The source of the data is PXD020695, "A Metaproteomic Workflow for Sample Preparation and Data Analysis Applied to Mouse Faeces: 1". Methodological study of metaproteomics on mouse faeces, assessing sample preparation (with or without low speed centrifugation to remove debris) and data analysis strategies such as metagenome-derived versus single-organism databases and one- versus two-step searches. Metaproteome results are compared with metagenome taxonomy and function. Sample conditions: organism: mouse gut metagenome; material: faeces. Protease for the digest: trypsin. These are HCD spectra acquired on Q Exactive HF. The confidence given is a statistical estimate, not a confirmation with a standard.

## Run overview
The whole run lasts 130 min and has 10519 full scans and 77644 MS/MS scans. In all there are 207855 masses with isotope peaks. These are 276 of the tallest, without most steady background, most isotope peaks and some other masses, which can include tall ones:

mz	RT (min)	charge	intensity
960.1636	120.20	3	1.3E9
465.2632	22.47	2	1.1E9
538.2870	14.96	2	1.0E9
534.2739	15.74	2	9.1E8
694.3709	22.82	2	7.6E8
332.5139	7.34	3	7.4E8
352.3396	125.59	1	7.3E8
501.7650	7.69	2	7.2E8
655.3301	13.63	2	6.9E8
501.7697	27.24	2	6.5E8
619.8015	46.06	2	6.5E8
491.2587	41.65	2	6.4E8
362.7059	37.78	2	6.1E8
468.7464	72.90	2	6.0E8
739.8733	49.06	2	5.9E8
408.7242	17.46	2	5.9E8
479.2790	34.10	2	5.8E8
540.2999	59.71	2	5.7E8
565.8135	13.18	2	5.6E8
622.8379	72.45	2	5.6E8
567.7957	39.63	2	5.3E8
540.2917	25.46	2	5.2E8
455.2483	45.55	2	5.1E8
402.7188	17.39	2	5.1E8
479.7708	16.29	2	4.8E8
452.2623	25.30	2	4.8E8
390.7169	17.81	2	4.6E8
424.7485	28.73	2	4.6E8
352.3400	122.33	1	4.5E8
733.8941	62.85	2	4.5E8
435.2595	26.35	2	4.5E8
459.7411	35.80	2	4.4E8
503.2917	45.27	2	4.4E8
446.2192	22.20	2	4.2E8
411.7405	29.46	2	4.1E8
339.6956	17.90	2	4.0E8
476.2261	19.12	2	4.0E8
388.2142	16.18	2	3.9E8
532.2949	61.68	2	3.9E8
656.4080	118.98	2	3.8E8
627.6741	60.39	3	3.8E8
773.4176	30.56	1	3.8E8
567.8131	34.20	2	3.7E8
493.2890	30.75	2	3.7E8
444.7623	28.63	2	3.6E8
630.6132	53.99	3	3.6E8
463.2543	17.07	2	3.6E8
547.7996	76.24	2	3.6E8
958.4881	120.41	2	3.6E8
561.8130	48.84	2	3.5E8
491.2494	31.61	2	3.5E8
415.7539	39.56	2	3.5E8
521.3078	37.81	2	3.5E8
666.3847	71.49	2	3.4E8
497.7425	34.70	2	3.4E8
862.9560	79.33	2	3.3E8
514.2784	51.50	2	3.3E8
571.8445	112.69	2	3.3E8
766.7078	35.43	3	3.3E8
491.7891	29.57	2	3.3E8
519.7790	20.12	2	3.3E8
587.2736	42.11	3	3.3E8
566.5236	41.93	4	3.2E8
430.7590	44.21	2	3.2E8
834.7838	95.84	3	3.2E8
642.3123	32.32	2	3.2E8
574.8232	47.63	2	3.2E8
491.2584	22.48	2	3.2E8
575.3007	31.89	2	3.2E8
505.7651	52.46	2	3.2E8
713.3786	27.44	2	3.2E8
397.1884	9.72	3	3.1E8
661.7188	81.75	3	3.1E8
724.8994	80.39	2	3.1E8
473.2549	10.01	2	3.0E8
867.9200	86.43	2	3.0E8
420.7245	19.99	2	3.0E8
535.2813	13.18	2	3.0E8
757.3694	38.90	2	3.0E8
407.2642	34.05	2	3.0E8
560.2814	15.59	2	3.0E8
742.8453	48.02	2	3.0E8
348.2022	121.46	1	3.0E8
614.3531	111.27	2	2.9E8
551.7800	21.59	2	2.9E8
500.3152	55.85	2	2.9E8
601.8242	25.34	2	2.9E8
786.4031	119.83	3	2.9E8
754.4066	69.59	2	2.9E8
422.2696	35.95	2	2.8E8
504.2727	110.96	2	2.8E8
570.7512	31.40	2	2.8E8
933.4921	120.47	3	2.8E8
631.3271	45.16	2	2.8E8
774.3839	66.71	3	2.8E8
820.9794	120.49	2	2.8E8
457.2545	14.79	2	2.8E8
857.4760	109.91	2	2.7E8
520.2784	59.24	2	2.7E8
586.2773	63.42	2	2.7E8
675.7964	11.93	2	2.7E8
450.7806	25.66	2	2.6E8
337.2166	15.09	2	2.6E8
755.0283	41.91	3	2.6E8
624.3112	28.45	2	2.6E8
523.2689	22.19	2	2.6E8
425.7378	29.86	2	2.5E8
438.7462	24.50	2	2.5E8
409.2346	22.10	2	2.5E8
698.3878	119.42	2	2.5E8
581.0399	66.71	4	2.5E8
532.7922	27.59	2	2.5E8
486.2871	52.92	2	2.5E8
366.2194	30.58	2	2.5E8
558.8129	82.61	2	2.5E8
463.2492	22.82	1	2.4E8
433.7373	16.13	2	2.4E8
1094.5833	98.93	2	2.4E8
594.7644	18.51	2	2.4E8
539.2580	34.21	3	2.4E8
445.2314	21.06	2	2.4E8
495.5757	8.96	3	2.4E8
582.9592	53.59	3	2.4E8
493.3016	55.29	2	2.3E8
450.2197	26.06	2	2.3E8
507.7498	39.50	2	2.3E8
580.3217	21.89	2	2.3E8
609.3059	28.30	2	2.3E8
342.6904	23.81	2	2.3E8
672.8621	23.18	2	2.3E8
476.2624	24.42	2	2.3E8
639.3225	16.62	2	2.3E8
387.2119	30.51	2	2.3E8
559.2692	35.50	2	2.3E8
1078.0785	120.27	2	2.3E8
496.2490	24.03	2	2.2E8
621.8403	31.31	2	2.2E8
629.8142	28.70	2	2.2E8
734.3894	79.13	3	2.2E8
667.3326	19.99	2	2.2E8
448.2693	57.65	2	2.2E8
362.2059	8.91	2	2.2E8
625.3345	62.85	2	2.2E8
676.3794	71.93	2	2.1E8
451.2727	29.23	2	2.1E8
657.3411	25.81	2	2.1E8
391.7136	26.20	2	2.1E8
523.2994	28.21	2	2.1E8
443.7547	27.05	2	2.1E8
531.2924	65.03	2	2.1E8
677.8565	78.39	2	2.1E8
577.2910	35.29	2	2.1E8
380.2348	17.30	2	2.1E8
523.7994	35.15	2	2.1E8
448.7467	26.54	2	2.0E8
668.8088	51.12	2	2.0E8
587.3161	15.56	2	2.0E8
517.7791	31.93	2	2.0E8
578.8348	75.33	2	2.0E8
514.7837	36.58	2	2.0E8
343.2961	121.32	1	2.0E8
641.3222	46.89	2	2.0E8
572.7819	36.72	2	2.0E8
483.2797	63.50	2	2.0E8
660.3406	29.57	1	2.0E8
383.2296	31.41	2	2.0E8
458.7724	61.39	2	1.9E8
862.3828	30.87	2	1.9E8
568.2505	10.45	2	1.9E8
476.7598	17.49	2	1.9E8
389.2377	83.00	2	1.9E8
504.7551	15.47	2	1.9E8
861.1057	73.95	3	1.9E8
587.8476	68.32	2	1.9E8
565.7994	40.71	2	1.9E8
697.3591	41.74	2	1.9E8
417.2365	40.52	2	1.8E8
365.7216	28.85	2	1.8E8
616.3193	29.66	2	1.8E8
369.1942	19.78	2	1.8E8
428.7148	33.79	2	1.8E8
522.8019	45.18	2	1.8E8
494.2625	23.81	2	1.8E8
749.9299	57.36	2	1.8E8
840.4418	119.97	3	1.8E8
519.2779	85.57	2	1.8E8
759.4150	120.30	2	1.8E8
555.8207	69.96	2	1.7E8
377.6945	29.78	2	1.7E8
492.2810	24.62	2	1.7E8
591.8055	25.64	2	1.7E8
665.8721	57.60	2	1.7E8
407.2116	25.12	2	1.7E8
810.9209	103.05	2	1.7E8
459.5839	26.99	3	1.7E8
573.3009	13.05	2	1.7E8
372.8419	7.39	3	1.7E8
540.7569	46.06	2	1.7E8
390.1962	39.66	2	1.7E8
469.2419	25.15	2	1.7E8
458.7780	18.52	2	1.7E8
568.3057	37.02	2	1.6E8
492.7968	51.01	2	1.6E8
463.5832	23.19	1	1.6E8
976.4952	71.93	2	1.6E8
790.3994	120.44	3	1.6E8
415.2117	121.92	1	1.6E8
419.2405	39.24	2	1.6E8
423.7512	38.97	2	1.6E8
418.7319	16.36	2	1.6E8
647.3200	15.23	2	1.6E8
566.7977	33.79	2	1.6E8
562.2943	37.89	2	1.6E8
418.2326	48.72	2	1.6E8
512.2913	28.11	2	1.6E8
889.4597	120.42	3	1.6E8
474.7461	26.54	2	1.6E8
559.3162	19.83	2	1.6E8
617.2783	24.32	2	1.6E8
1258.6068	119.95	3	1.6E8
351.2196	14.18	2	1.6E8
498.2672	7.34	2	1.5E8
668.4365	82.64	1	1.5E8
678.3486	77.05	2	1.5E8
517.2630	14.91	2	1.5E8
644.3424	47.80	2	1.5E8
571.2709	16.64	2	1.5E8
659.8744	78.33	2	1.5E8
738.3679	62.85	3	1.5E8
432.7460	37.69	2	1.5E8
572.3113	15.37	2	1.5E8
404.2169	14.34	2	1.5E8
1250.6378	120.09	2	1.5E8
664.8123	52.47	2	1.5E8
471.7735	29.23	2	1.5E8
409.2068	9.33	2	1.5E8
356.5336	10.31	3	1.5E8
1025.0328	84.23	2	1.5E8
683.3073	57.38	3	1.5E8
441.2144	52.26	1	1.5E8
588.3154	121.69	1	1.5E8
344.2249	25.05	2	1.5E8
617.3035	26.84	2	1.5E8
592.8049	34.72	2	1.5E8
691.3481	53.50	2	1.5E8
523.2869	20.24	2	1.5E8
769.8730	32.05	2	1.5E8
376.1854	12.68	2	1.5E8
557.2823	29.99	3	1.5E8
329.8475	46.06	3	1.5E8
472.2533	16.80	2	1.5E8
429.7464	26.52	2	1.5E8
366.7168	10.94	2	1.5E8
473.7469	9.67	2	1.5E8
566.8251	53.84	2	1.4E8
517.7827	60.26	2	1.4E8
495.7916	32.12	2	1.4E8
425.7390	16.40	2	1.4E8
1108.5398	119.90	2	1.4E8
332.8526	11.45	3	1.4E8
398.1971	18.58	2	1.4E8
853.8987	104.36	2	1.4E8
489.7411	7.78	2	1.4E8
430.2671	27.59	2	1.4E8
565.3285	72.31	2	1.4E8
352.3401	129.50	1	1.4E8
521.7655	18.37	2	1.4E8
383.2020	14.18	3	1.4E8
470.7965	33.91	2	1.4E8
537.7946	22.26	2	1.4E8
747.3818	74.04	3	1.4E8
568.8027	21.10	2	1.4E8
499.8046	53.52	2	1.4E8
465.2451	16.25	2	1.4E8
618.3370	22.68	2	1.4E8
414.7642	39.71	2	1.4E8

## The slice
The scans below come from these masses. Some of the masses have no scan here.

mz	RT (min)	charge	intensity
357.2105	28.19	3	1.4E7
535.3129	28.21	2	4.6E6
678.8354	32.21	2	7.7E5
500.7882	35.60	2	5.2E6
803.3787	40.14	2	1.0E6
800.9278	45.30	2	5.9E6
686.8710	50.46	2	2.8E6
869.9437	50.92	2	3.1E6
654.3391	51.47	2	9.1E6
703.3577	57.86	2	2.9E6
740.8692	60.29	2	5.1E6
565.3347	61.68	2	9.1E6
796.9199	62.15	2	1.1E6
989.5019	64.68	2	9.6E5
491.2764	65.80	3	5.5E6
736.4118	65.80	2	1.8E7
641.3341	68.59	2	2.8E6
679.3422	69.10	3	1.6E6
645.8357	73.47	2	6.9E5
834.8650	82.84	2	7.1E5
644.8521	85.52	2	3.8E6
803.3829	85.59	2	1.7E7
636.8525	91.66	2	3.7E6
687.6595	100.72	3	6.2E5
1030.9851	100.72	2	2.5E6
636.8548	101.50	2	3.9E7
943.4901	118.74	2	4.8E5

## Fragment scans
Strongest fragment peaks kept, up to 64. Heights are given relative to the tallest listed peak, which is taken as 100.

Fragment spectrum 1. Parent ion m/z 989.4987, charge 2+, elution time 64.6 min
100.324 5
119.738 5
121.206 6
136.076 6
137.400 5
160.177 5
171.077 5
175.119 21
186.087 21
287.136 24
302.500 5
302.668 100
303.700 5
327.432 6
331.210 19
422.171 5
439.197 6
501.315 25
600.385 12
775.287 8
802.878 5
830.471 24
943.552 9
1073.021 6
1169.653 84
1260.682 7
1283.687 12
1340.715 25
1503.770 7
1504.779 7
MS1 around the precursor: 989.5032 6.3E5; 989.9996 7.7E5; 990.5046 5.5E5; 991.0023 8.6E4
Suggested sequence: ANTSTYGNPEITEVGIGVR
ID confidence: very strong
Annotation:
mz,ion
136.076,Imm-Y
175.119,y1
186.087,b2
287.136,b3
331.210,y3
501.315,y5
600.385,y6
830.471,y8
943.552,y9
1169.653,y11
1283.687,y12
1340.715,y13
1503.770,y14
1504.779,y14 isotope

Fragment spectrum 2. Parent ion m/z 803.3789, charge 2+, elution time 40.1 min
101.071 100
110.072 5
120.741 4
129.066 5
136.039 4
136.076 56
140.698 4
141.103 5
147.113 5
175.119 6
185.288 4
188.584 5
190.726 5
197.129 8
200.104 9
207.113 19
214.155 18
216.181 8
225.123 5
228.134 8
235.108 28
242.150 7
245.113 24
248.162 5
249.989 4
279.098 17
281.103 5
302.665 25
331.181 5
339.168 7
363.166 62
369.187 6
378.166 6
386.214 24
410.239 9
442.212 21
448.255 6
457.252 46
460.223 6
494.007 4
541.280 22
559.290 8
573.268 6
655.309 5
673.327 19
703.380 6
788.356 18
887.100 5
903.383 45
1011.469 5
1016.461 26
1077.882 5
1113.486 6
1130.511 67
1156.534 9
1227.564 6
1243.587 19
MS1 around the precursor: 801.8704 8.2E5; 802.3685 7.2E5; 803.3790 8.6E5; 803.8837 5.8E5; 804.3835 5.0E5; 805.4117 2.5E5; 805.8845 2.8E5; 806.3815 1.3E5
Suggested sequence: YAQINIDDTDAPNR
ID confidence: very strong
Annotation:
mz,ion
101.071,Imm-Q
136.076,Imm-Y
175.119,y1
200.104,int AQ
207.113,a2
214.155,int QI-CO
228.134,int IN
235.108,b2
242.150,int QI
363.166,b3
369.187,y3-NH3
386.214,y3
457.252,y4
573.268,b5-NH3
655.309,y6-H2O
673.327,y6
703.380,b6
788.356,y7
903.383,y8
1016.461,y9
1113.486,y10-NH3
1130.511,y10
1243.587,y11

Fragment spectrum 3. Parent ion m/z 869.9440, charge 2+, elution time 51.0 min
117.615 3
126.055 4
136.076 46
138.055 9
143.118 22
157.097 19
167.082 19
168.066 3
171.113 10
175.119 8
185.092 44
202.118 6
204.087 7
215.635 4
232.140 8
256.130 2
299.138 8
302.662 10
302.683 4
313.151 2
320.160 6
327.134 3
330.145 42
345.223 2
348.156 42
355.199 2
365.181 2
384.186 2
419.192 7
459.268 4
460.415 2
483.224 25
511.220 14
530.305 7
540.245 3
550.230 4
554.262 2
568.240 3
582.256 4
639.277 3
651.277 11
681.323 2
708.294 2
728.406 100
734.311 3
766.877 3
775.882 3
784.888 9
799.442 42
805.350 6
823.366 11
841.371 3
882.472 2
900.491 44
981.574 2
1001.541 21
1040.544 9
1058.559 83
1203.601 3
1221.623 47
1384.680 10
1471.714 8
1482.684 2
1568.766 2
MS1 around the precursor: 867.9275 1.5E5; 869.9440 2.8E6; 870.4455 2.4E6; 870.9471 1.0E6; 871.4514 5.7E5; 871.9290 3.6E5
Suggested sequence: AVPSYYGTTAPTANLGR
ID confidence: very strong
Annotation:
mz,ion
136.076,Imm-Y
143.118,a2
157.097,int PS-CO
167.082,int PS-H2O
171.113,b2
175.119,y1
185.092,int PS
232.140,y2
299.138,int YY-CO
327.134,int YY
330.145,int PSY-H2O
345.223,y3
348.156,int PSY
355.199,b4
384.186,int PTAN
459.268,y4
511.220,int PSYY
530.305,y5
568.240,int PSYYG
681.323,b6
728.406,y7
775.882,y15-H2O++
784.888,y15++
799.442,y8
882.472,y9-H2O
900.491,y9
1001.541,y10
1040.544,y11-H2O
1058.559,y11
1203.601,y12-H2O
1221.623,y12
1384.680,y13
1471.714,y14
1568.766,y15

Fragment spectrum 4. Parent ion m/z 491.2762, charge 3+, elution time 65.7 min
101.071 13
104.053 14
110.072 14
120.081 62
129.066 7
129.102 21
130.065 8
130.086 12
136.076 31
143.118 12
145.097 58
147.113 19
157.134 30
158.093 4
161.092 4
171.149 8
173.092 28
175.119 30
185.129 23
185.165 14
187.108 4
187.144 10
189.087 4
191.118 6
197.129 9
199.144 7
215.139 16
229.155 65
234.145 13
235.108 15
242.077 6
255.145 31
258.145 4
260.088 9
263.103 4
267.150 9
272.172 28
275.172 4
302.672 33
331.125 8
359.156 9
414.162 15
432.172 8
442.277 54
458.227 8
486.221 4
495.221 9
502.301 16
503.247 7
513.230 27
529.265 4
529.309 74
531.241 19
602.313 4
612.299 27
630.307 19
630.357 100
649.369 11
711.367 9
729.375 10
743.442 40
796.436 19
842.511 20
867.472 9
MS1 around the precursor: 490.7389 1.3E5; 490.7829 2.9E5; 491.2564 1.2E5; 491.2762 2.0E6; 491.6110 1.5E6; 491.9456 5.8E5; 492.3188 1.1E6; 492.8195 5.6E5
Suggested sequence: TAGSDVVVITSGIPR
ID confidence: very strong
Annotation:
mz,ion
101.071,int AG-CO
129.066,int AG
145.097,a2
158.093,y1-NH3
161.092,int TS-CO
171.149,int VV-CO
173.092,b2
175.119,y1
187.144,int IT-CO
189.087,int TS
197.129,int IT-H2O
199.144,int VV
215.139,int IT
242.077,int GSD-H2O
255.145,y2-NH3
258.145,int SGI
260.088,int GSD
272.172,y2
331.125,int AGSD
359.156,int GSDV
414.162,b5-H2O
432.172,b5
442.277,y4
503.247,a6
513.230,b6-H2O
529.309,y5
531.241,b6
602.313,a7
612.299,b7-H2O
630.307,b7
630.357,y6
711.367,b8-H2O
729.375,b8
743.442,y7
842.511,y8

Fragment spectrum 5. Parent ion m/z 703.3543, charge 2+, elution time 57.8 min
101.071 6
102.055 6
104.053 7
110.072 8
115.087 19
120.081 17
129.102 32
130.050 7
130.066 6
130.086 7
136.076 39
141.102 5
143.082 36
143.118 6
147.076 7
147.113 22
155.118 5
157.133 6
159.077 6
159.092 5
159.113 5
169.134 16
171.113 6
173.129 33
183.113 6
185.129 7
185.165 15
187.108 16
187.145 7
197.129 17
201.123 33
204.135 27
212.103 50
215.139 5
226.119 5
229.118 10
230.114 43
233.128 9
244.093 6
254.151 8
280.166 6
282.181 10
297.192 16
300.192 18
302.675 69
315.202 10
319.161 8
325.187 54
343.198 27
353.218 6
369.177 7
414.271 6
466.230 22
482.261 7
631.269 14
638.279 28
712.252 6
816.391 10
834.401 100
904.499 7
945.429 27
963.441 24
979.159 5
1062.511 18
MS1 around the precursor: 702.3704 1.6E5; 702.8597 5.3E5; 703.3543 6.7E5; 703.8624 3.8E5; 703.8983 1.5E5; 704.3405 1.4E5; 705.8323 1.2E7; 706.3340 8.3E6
Suggested sequence: AASLVEPVGDFDGK via the M+1 peak
ID confidence: very strong
Annotation:
mz,ion
102.055,Imm-E
115.087,a2
120.081,Imm-F
129.102,y1-H2O
130.086,y1-NH3
143.082,b2
147.113,y1
159.077,int AS
169.134,int PV-CO
173.129,int SL-CO
183.113,int SL-H2O
187.108,y2-NH3
197.129,int PV
201.123,int SL
204.135,y2
212.103,b3-H2O
229.118,int VE
230.114,b3
254.151,int PVG
282.181,int SLV-H2O
300.192,int SLV
315.202,a4
319.161,y3
325.187,b4-H2O
343.198,b4
369.177,y7++
466.230,y4
631.269,int PVGDFD
638.279,y6
816.391,y8-H2O
834.401,y8
945.429,y9-H2O
963.441,y9
1062.511,y10

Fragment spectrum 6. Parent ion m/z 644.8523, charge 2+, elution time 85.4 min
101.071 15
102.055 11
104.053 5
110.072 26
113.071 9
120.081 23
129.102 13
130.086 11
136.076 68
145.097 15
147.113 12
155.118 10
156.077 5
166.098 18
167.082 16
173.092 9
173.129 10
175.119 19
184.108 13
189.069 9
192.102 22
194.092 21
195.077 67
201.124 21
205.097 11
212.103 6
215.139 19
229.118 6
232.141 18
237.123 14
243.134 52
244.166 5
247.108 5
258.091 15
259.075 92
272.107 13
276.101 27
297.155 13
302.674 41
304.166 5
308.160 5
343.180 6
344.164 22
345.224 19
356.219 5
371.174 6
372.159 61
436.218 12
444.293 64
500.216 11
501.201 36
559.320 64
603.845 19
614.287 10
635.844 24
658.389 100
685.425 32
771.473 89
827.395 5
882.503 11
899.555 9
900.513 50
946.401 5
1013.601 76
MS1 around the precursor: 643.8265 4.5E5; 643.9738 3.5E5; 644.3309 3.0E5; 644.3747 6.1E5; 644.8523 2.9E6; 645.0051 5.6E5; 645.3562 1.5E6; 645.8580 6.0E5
Suggested sequence: none found

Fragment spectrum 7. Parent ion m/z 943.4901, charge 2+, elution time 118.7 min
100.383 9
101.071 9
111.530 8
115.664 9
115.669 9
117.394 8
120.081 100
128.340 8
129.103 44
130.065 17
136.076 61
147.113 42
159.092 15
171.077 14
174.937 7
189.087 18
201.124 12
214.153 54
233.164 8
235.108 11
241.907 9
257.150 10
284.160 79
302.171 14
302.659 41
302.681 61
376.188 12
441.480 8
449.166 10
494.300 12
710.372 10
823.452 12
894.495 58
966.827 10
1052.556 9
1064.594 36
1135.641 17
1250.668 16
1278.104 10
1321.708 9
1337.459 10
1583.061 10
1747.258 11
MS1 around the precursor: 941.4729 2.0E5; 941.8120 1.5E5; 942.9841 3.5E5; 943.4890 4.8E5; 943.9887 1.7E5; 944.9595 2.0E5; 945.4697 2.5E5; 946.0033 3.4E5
Suggested sequence: TSIFDADAGIALTDTFVK via the M+1 peak
ID confidence: very strong
Annotation:
mz,ion
120.081,Imm-F
129.103,y1-H2O
147.113,y1
171.077,b2-H2O
189.087,b2
201.124,int SI
284.160,b3-H2O
302.171,b3
376.188,int IFD
449.166,int FDAD
494.300,y4
710.372,y6
823.452,y7
894.495,y8
1064.594,y10
1135.641,y11
1250.668,y12
1321.708,y13

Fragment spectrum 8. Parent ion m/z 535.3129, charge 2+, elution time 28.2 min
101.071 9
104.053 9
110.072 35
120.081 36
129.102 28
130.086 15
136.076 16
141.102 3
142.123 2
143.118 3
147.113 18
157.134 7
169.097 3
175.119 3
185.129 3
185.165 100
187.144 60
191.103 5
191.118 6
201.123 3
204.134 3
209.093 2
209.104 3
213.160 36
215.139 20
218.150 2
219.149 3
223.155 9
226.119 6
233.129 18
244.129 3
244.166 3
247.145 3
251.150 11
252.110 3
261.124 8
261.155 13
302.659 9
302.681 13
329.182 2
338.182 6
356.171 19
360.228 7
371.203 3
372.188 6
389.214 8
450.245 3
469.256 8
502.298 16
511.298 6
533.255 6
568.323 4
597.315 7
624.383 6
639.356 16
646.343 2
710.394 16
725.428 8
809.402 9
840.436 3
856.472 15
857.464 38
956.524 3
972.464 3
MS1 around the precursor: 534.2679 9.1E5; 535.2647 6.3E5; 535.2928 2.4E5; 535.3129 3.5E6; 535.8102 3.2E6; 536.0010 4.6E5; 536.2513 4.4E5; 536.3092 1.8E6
Suggested sequence: LVFAHLQNK
ID confidence: very strong
Annotation:
mz,ion
101.071,Imm-Q
110.072,Imm-H
120.081,Imm-F
129.102,y1-H2O
130.086,y1-NH3
147.113,y1
185.165,a2
209.104,int AH
213.160,b2
219.149,int VF-CO
223.155,int HL-CO
244.129,y2-NH3
247.145,int VF
251.150,int HL
261.155,y2
356.171,int FAH
360.228,b3
371.203,y3-H2O
372.188,y3-NH3
389.214,y3
450.245,int AHLQ
469.256,int FAHL
502.298,y4
568.323,b5
639.356,y5
710.394,y6
840.436,y7-NH3
857.464,y7
956.524,y8

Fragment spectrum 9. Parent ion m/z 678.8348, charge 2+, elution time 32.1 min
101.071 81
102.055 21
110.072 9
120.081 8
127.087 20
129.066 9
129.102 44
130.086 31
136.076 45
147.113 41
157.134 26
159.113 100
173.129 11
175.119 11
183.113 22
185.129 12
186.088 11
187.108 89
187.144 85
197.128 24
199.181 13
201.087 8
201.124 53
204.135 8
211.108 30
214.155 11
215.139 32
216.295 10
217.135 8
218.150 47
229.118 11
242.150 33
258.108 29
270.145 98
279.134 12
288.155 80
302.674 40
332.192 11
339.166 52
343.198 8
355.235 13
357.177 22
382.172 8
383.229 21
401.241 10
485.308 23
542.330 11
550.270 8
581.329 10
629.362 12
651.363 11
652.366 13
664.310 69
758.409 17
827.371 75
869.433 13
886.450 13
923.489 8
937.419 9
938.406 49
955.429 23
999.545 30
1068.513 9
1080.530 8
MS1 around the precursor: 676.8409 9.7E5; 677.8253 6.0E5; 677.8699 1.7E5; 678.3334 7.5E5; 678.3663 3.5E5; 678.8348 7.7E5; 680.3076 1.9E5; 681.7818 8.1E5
Suggested sequence: SVTIQYGGSMNAK via the M+1 peak
ID confidence: very strong
Annotation:
mz,ion
101.071,Imm-Q
129.102,y1-H2O
130.086,y1-NH3
136.076,Imm-Y
147.113,y1
159.113,a2
186.088,int NA
187.108,b2
187.144,int TI-CO
197.128,int TI-H2O
201.124,y2-NH3
214.155,int IQ-CO
215.139,int TI
218.150,y2
242.150,int IQ
270.145,b3-H2O
288.155,b3
332.192,y3
343.198,int TIQ
383.229,b4-H2O
401.241,b4
550.270,y5
664.310,y7
827.371,y8
937.419,y9-H2O
938.406,y9-NH3
955.429,y9
1068.513,y10

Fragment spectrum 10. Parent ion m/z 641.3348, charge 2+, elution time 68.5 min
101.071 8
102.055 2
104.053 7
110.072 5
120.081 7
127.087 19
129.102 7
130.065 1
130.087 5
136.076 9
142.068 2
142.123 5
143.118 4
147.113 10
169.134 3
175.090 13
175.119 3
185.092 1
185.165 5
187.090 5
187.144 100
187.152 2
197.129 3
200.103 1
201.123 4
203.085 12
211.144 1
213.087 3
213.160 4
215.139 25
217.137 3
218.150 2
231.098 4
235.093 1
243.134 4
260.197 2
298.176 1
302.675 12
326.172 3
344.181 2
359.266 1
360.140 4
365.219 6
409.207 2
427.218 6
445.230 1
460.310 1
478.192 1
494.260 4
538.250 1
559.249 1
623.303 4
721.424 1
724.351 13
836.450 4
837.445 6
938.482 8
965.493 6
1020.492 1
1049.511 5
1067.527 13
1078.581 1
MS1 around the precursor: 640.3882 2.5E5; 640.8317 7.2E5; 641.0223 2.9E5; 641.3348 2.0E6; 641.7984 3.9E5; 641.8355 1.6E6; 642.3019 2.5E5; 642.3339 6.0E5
Suggested sequence: AMIEDNFTVIK via the M+1 peak
ID confidence: very strong
Annotation:
mz,ion
102.055,Imm-E
104.053,Imm-M
120.081,Imm-F
129.102,y1-H2O
130.087,y1-NH3
147.113,y1
175.090,a2
203.085,b2
260.197,y2
359.266,y3
460.310,y4
721.424,y6
836.450,y7
965.493,y8
1078.581,y9

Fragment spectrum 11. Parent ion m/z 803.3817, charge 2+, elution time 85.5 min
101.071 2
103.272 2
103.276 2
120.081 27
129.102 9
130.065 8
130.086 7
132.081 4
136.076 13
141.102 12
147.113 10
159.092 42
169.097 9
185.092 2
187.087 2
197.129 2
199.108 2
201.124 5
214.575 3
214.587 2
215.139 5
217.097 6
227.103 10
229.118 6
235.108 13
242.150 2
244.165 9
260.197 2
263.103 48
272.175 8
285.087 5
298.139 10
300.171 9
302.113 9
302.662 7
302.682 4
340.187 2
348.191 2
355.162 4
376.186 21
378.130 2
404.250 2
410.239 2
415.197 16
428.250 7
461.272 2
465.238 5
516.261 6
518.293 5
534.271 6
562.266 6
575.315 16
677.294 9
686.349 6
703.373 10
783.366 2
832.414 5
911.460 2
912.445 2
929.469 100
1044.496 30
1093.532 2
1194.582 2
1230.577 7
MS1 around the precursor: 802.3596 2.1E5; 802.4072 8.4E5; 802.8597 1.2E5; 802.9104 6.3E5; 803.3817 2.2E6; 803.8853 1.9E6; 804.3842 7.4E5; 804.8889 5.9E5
Suggested sequence: FDLWDPEQGGGSGLK
ID confidence: very strong
Annotation:
mz,ion
101.071,Imm-Q
120.081,Imm-F
129.102,y1-H2O
130.086,y1-NH3
147.113,y1
159.092,Imm-W
199.108,int PE-CO
201.124,int DL-CO
227.103,int PE
229.118,int DL
235.108,a2
260.197,y2
263.103,b2
272.175,int LW-CO
300.171,int LW
302.113,int WD
348.191,a3
355.162,int PEQ
376.186,b3
404.250,y4
415.197,int DLW
461.272,y5
465.238,y10++
518.293,y6
534.271,a4
562.266,b4
575.315,y7
677.294,b5
686.349,y8-NH3
703.373,y8
832.414,y9
911.460,y10-H2O
912.445,y10-NH3
929.469,y10
1044.496,y11
1230.577,y12

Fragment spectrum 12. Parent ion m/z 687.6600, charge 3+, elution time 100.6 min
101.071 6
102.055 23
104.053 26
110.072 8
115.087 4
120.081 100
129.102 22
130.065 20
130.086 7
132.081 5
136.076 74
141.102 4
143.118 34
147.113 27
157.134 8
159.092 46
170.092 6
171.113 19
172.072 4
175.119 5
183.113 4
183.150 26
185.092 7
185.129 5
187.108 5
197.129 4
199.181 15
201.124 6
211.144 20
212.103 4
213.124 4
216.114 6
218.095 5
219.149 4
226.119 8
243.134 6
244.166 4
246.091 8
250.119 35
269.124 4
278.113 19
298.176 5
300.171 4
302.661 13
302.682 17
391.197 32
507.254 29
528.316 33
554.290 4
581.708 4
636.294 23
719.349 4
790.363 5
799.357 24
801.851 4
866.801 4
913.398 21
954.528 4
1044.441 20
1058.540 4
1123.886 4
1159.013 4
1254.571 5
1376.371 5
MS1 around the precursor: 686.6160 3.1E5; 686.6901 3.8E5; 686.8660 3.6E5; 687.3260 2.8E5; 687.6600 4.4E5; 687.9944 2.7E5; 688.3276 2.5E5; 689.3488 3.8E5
Suggested sequence: NYLWAASPLMNYESTGSR via the M+1 peak
ID confidence: very strong
Annotation:
mz,ion
102.055,Imm-E
104.053,Imm-M
136.076,Imm-Y
159.092,Imm-W
175.119,y1
250.119,a2
278.113,b2
298.176,int SPL
391.197,b3
507.254,y5
636.294,y6
719.349,b6
799.357,y7
913.398,y8
1044.441,y9
1254.571,y11

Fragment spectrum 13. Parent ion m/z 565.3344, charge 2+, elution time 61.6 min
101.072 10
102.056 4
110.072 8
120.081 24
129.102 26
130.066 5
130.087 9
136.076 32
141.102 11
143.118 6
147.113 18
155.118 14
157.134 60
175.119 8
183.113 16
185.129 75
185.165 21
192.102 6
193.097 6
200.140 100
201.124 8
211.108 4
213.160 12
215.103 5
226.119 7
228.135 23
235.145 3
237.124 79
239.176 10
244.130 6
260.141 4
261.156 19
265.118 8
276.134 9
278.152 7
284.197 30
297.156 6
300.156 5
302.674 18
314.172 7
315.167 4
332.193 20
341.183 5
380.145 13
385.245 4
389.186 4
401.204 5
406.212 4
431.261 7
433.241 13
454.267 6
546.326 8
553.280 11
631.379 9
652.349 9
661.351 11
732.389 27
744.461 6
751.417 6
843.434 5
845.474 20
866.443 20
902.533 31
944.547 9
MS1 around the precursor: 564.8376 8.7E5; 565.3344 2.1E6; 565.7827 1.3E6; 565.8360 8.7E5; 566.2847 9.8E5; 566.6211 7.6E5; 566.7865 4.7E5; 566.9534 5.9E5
Suggested sequence: ALVLADITANK via the M+1 peak
ID confidence: very strong
Annotation:
mz,ion
129.102,y1-H2O
130.087,y1-NH3
147.113,y1
157.134,a2
185.129,b2
244.130,y2-NH3
261.156,y2
284.197,b3
300.156,int LAD
315.167,y3-NH3
332.193,y3
401.204,int ADIT
433.241,y4
546.326,y5
661.351,y6
732.389,y7
845.474,y8
944.547,y9

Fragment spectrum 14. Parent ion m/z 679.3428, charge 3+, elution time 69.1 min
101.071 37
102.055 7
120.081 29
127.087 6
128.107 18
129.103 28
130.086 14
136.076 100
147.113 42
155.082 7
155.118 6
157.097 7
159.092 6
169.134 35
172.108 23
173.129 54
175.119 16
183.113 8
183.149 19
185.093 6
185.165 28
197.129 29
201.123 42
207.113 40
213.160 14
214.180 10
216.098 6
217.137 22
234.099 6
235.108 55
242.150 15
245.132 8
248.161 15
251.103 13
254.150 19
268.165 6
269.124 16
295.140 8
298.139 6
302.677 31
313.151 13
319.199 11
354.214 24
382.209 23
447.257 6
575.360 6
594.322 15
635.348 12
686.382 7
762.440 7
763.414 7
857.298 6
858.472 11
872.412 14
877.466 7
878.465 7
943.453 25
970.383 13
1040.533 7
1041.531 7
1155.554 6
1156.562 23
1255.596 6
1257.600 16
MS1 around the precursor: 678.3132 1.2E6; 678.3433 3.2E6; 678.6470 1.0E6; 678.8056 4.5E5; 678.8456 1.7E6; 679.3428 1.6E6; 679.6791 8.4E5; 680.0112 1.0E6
Suggested sequence: GGPGLGTIQPSQADYFQATK
ID confidence: very strong
Annotation:
mz,ion
101.071,Imm-Q
120.081,Imm-F
129.103,y1-H2O
130.086,y1-NH3
136.076,Imm-Y
147.113,y1
248.161,y2
268.165,int PGL
269.124,b4
295.140,int QPS-H2O
313.151,int QPS
319.199,y3
354.214,a5
382.209,b5
447.257,y4
594.322,y5
635.348,b8-H2O
763.414,b9-H2O
872.412,y7
878.465,b10
943.453,y8
1255.596,y11

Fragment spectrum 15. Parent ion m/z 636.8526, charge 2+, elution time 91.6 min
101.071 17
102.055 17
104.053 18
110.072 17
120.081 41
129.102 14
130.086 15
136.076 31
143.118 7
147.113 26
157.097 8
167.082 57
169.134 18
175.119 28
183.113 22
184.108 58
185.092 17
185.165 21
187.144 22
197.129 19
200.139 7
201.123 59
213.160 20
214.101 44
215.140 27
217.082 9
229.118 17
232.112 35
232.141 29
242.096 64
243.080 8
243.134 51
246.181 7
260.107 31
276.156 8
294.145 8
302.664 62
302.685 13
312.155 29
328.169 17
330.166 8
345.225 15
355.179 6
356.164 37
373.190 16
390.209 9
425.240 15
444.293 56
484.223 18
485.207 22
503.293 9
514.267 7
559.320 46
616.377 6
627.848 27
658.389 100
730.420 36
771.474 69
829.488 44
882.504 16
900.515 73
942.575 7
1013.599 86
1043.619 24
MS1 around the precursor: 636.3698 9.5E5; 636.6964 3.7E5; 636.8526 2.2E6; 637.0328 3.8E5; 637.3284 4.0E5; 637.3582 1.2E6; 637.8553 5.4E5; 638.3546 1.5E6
Suggested sequence: not identified

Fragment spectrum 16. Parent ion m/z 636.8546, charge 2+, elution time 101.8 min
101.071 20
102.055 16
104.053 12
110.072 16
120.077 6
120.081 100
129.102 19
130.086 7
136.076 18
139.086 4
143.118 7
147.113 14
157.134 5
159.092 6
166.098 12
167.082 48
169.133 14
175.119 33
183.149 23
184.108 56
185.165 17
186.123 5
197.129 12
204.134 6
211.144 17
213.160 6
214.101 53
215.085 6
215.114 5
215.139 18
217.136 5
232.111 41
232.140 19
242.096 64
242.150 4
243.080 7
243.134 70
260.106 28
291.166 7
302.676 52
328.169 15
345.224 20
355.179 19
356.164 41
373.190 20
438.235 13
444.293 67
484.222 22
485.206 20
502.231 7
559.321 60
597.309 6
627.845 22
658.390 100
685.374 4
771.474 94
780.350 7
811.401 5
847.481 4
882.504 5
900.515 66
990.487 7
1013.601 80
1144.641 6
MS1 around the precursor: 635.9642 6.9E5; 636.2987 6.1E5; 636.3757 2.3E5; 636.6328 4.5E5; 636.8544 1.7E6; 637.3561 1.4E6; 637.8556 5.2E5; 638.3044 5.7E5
Suggested sequence: unknown

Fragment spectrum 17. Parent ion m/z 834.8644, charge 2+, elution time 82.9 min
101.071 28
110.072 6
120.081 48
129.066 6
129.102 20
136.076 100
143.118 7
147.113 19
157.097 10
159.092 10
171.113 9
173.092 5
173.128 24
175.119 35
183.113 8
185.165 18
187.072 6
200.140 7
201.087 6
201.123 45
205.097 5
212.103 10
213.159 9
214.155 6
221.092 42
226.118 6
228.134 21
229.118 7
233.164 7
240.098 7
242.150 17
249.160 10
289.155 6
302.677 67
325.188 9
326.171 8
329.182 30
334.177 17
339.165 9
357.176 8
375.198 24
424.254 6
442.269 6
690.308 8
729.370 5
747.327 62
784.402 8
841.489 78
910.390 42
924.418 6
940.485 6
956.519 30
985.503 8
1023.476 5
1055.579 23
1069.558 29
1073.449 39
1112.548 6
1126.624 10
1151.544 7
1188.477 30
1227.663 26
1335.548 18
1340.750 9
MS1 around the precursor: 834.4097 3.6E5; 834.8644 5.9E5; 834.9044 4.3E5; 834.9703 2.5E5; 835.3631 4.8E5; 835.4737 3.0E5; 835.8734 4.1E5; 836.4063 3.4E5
Suggested sequence: YGLFDYYGAEDAER
ID confidence: very strong
Annotation:
mz,ion
120.081,Imm-F
136.076,Imm-Y
175.119,y1
221.092,b2
334.177,b3
375.198,y3
690.308,y6
747.327,y7
910.390,y8
1073.449,y9
1188.477,y10
1335.548,y11

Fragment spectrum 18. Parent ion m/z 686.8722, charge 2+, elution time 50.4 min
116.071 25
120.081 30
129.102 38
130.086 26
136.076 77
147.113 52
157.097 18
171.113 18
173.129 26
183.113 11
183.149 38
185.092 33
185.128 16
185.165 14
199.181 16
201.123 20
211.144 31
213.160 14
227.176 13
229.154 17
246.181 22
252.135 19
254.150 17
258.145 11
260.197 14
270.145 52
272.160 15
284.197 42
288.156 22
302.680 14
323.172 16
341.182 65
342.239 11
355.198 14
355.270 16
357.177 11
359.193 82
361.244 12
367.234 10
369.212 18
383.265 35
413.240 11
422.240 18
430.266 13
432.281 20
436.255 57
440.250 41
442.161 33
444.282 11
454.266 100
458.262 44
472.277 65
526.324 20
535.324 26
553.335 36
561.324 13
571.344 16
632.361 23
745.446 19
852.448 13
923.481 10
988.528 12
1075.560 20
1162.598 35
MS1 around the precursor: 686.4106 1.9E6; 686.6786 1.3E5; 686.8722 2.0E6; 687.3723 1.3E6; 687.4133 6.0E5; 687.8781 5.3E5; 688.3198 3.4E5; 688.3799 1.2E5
Suggested sequence: LPSSNELAEATIK
ID confidence: very strong
Annotation:
mz,ion
129.102,y1-H2O
130.086,y1-NH3
147.113,y1
183.149,a2
211.144,b2
260.197,y2
361.244,y3
432.281,y4
561.324,y5
632.361,y6
745.446,y7
988.528,y9
1075.560,y10
1162.598,y11

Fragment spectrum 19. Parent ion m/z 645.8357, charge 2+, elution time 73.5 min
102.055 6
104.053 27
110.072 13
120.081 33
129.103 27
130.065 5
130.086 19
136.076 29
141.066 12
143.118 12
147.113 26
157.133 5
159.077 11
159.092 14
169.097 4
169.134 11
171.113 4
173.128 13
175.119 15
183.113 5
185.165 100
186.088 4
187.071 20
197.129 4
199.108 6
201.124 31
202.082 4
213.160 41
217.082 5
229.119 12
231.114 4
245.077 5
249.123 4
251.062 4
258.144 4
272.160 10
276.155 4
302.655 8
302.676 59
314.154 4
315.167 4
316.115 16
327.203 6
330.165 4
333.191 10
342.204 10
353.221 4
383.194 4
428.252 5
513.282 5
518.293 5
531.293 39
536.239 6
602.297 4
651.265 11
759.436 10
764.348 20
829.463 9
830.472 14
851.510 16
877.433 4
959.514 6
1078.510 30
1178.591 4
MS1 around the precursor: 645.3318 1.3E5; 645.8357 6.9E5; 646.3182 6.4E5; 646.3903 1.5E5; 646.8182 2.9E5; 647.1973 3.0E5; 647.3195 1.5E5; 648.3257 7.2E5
Suggested sequence: LVNSLLDEMEK
ID confidence: very strong
Annotation:
mz,ion
102.055,Imm-E
104.053,Imm-M
129.103,y1-H2O
130.086,y1-NH3
147.113,y1
185.165,a2
213.160,b2
258.144,y2-H2O
276.155,y2
315.167,int NSL
327.203,b3
342.204,int LLD
428.252,int NSLL
536.239,y4
651.265,y5
764.348,y6
877.433,y7
1078.510,y9

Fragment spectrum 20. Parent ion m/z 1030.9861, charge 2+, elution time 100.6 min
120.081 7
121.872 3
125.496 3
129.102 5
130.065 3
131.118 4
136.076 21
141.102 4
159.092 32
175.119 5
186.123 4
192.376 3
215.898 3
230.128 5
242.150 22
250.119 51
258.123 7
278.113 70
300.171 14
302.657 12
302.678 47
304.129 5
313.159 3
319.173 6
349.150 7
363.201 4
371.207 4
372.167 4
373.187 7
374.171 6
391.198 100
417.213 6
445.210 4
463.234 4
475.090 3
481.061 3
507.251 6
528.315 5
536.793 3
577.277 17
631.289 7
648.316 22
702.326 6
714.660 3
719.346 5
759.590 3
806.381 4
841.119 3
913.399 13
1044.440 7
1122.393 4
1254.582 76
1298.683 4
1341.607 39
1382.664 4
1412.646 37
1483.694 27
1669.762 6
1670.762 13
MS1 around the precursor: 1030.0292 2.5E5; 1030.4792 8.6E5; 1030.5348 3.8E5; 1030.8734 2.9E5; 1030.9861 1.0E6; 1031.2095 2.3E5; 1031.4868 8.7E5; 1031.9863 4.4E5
Suggested sequence: NYLWAASPLMNYESTGSR via the M+1 peak
ID confidence: very strong
Annotation:
mz,ion
136.076,Imm-Y
159.092,Imm-W
175.119,y1
230.128,int WA-CO
250.119,a2
258.123,int WA
278.113,b2
300.171,int LW
319.173,y3
363.201,a3
371.207,int LWA
373.187,b3-H2O
374.171,b3-NH3
391.198,b3
463.234,int YLW
507.251,y5
577.277,b4
631.289,b5-NH3
648.316,b5
702.326,b6-NH3
719.346,b6
806.381,b7
913.399,y8
1044.440,y9
1254.582,y11
1341.607,y12
1412.646,y13
1483.694,y14
1669.762,y15
1670.762,y15 isotope

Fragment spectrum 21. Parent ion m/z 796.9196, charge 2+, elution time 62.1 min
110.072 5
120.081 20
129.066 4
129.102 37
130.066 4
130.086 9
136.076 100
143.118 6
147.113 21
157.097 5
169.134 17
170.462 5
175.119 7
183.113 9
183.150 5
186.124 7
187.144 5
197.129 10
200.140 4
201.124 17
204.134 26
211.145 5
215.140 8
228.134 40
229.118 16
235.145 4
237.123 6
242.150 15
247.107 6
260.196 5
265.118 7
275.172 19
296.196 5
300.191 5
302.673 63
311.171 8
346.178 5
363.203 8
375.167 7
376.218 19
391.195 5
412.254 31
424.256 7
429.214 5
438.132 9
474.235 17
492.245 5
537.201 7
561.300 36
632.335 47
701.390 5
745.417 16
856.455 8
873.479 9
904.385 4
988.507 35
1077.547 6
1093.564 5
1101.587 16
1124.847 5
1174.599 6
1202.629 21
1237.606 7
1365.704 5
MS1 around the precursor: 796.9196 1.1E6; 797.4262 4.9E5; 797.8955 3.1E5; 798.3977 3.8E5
Suggested sequence: AGVYTIDQLAGQTAGK
ID confidence: very strong
Annotation:
mz,ion
129.066,b2
129.102,y1-H2O
130.086,y1-NH3
136.076,Imm-Y
147.113,y1
157.097,int GV
186.124,y2-H2O
187.144,int TI-CO
197.129,int TI-H2O
200.140,a3
201.124,int ID-CO
204.134,y2
215.140,int TI
228.134,b3
229.118,int ID
237.123,int YT-CO
242.150,int QL
247.107,int YT-H2O
265.118,int YT
275.172,y3
363.203,a4
376.218,y4
391.195,b4
474.235,b5-H2O
492.245,b5
561.300,y6
632.335,y7
745.417,y8
856.455,y9-NH3
873.479,y9
988.507,y10
1101.587,y11
1202.629,y12
1365.704,y13

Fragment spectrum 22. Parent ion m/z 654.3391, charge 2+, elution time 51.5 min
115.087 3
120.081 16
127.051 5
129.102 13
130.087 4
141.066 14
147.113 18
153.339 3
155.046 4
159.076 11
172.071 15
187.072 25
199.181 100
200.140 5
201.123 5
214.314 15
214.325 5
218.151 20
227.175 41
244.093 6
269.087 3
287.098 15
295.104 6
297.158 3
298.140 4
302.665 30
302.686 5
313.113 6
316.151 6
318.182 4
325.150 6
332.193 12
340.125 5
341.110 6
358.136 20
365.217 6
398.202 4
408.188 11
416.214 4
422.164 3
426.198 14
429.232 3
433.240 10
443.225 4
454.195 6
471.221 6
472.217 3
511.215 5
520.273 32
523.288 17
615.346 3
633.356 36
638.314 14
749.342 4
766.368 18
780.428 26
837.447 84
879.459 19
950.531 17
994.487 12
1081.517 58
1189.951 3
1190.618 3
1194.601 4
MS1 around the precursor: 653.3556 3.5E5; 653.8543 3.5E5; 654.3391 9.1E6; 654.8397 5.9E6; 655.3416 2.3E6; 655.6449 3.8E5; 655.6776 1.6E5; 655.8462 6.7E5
Suggested sequence: ADGNLGFLSTNAK
ID confidence: strong
Annotation:
mz,ion
120.081,Imm-F
129.102,y1-H2O
130.087,y1-NH3
147.113,y1
159.076,a2
172.071,int GN
187.072,b2
200.140,y2-H2O
201.123,y2-NH3
218.151,y2
244.093,b3
287.098,int DGN
318.182,int LGF
332.193,y3
340.125,b4-H2O
341.110,b4-NH3
358.136,b4
416.214,y4-NH3
433.240,y4
443.225,a5
454.195,b5-NH3
471.221,b5
511.215,b6-NH3
520.273,y5
615.346,y6-H2O
633.356,y6
780.428,y7
837.447,y8
950.531,y9

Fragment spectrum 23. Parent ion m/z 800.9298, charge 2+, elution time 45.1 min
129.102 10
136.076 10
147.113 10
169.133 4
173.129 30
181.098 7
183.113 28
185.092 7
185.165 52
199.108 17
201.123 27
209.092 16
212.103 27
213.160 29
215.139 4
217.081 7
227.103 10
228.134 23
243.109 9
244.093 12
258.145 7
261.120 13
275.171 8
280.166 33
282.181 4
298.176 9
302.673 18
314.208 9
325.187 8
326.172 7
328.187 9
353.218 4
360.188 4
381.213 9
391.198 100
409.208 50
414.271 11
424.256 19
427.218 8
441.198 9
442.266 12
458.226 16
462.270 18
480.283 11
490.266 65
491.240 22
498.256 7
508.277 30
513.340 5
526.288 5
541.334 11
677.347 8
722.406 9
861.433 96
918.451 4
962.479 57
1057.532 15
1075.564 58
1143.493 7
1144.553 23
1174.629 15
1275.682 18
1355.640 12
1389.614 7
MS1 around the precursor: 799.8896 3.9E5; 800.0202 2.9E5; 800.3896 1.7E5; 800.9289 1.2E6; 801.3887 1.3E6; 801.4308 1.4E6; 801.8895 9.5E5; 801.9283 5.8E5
Suggested sequence: EPVTVLTPSSVSEQK
ID confidence: very strong
Annotation:
mz,ion
129.102,y1-H2O
147.113,y1
199.108,a2
209.092,b2-H2O
227.103,b2
258.145,y2-NH3
275.171,y2
298.176,a3
314.208,int TVL
326.172,b3
409.208,b4-H2O
427.218,b4
458.226,int PSSVS
508.277,b5-H2O
526.288,b5
677.347,y6
722.406,b7-H2O
861.433,y8
962.479,y9
1075.564,y10
1174.629,y11
1275.682,y12

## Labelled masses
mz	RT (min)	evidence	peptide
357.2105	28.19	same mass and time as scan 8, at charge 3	LVFAHLQNK
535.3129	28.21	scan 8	LVFAHLQNK
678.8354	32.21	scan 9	SVTIQYGGSMNAK via the M+1 peak
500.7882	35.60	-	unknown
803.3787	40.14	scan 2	YAQINIDDTDAPNR
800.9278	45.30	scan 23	EPVTVLTPSSVSEQK
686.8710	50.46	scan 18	LPSSNELAEATIK
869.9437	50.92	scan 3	AVPSYYGTTAPTANLGR
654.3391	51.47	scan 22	ADGNLGFLSTNAK
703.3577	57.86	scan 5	AASLVEPVGDFDGK via the M+1 peak
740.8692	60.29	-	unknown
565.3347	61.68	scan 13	ALVLADITANK via the M+1 peak
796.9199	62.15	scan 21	AGVYTIDQLAGQTAGK
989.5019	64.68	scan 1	ANTSTYGNPEITEVGIGVR
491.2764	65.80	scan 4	TAGSDVVVITSGIPR
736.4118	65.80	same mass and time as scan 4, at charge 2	TAGSDVVVITSGIPR
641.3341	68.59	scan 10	AMIEDNFTVIK via the M+1 peak
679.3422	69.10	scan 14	GGPGLGTIQPSQADYFQATK
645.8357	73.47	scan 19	LVNSLLDEMEK
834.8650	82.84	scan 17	YGLFDYYGAEDAER
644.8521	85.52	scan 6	unknown
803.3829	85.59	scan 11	FDLWDPEQGGGSGLK
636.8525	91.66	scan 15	unknown
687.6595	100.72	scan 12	NYLWAASPLMNYESTGSR via the M+1 peak
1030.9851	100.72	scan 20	NYLWAASPLMNYESTGSR via the M+1 peak
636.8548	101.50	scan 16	unknown
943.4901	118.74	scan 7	TSIFDADAGIALTDTFVK via the M+1 peak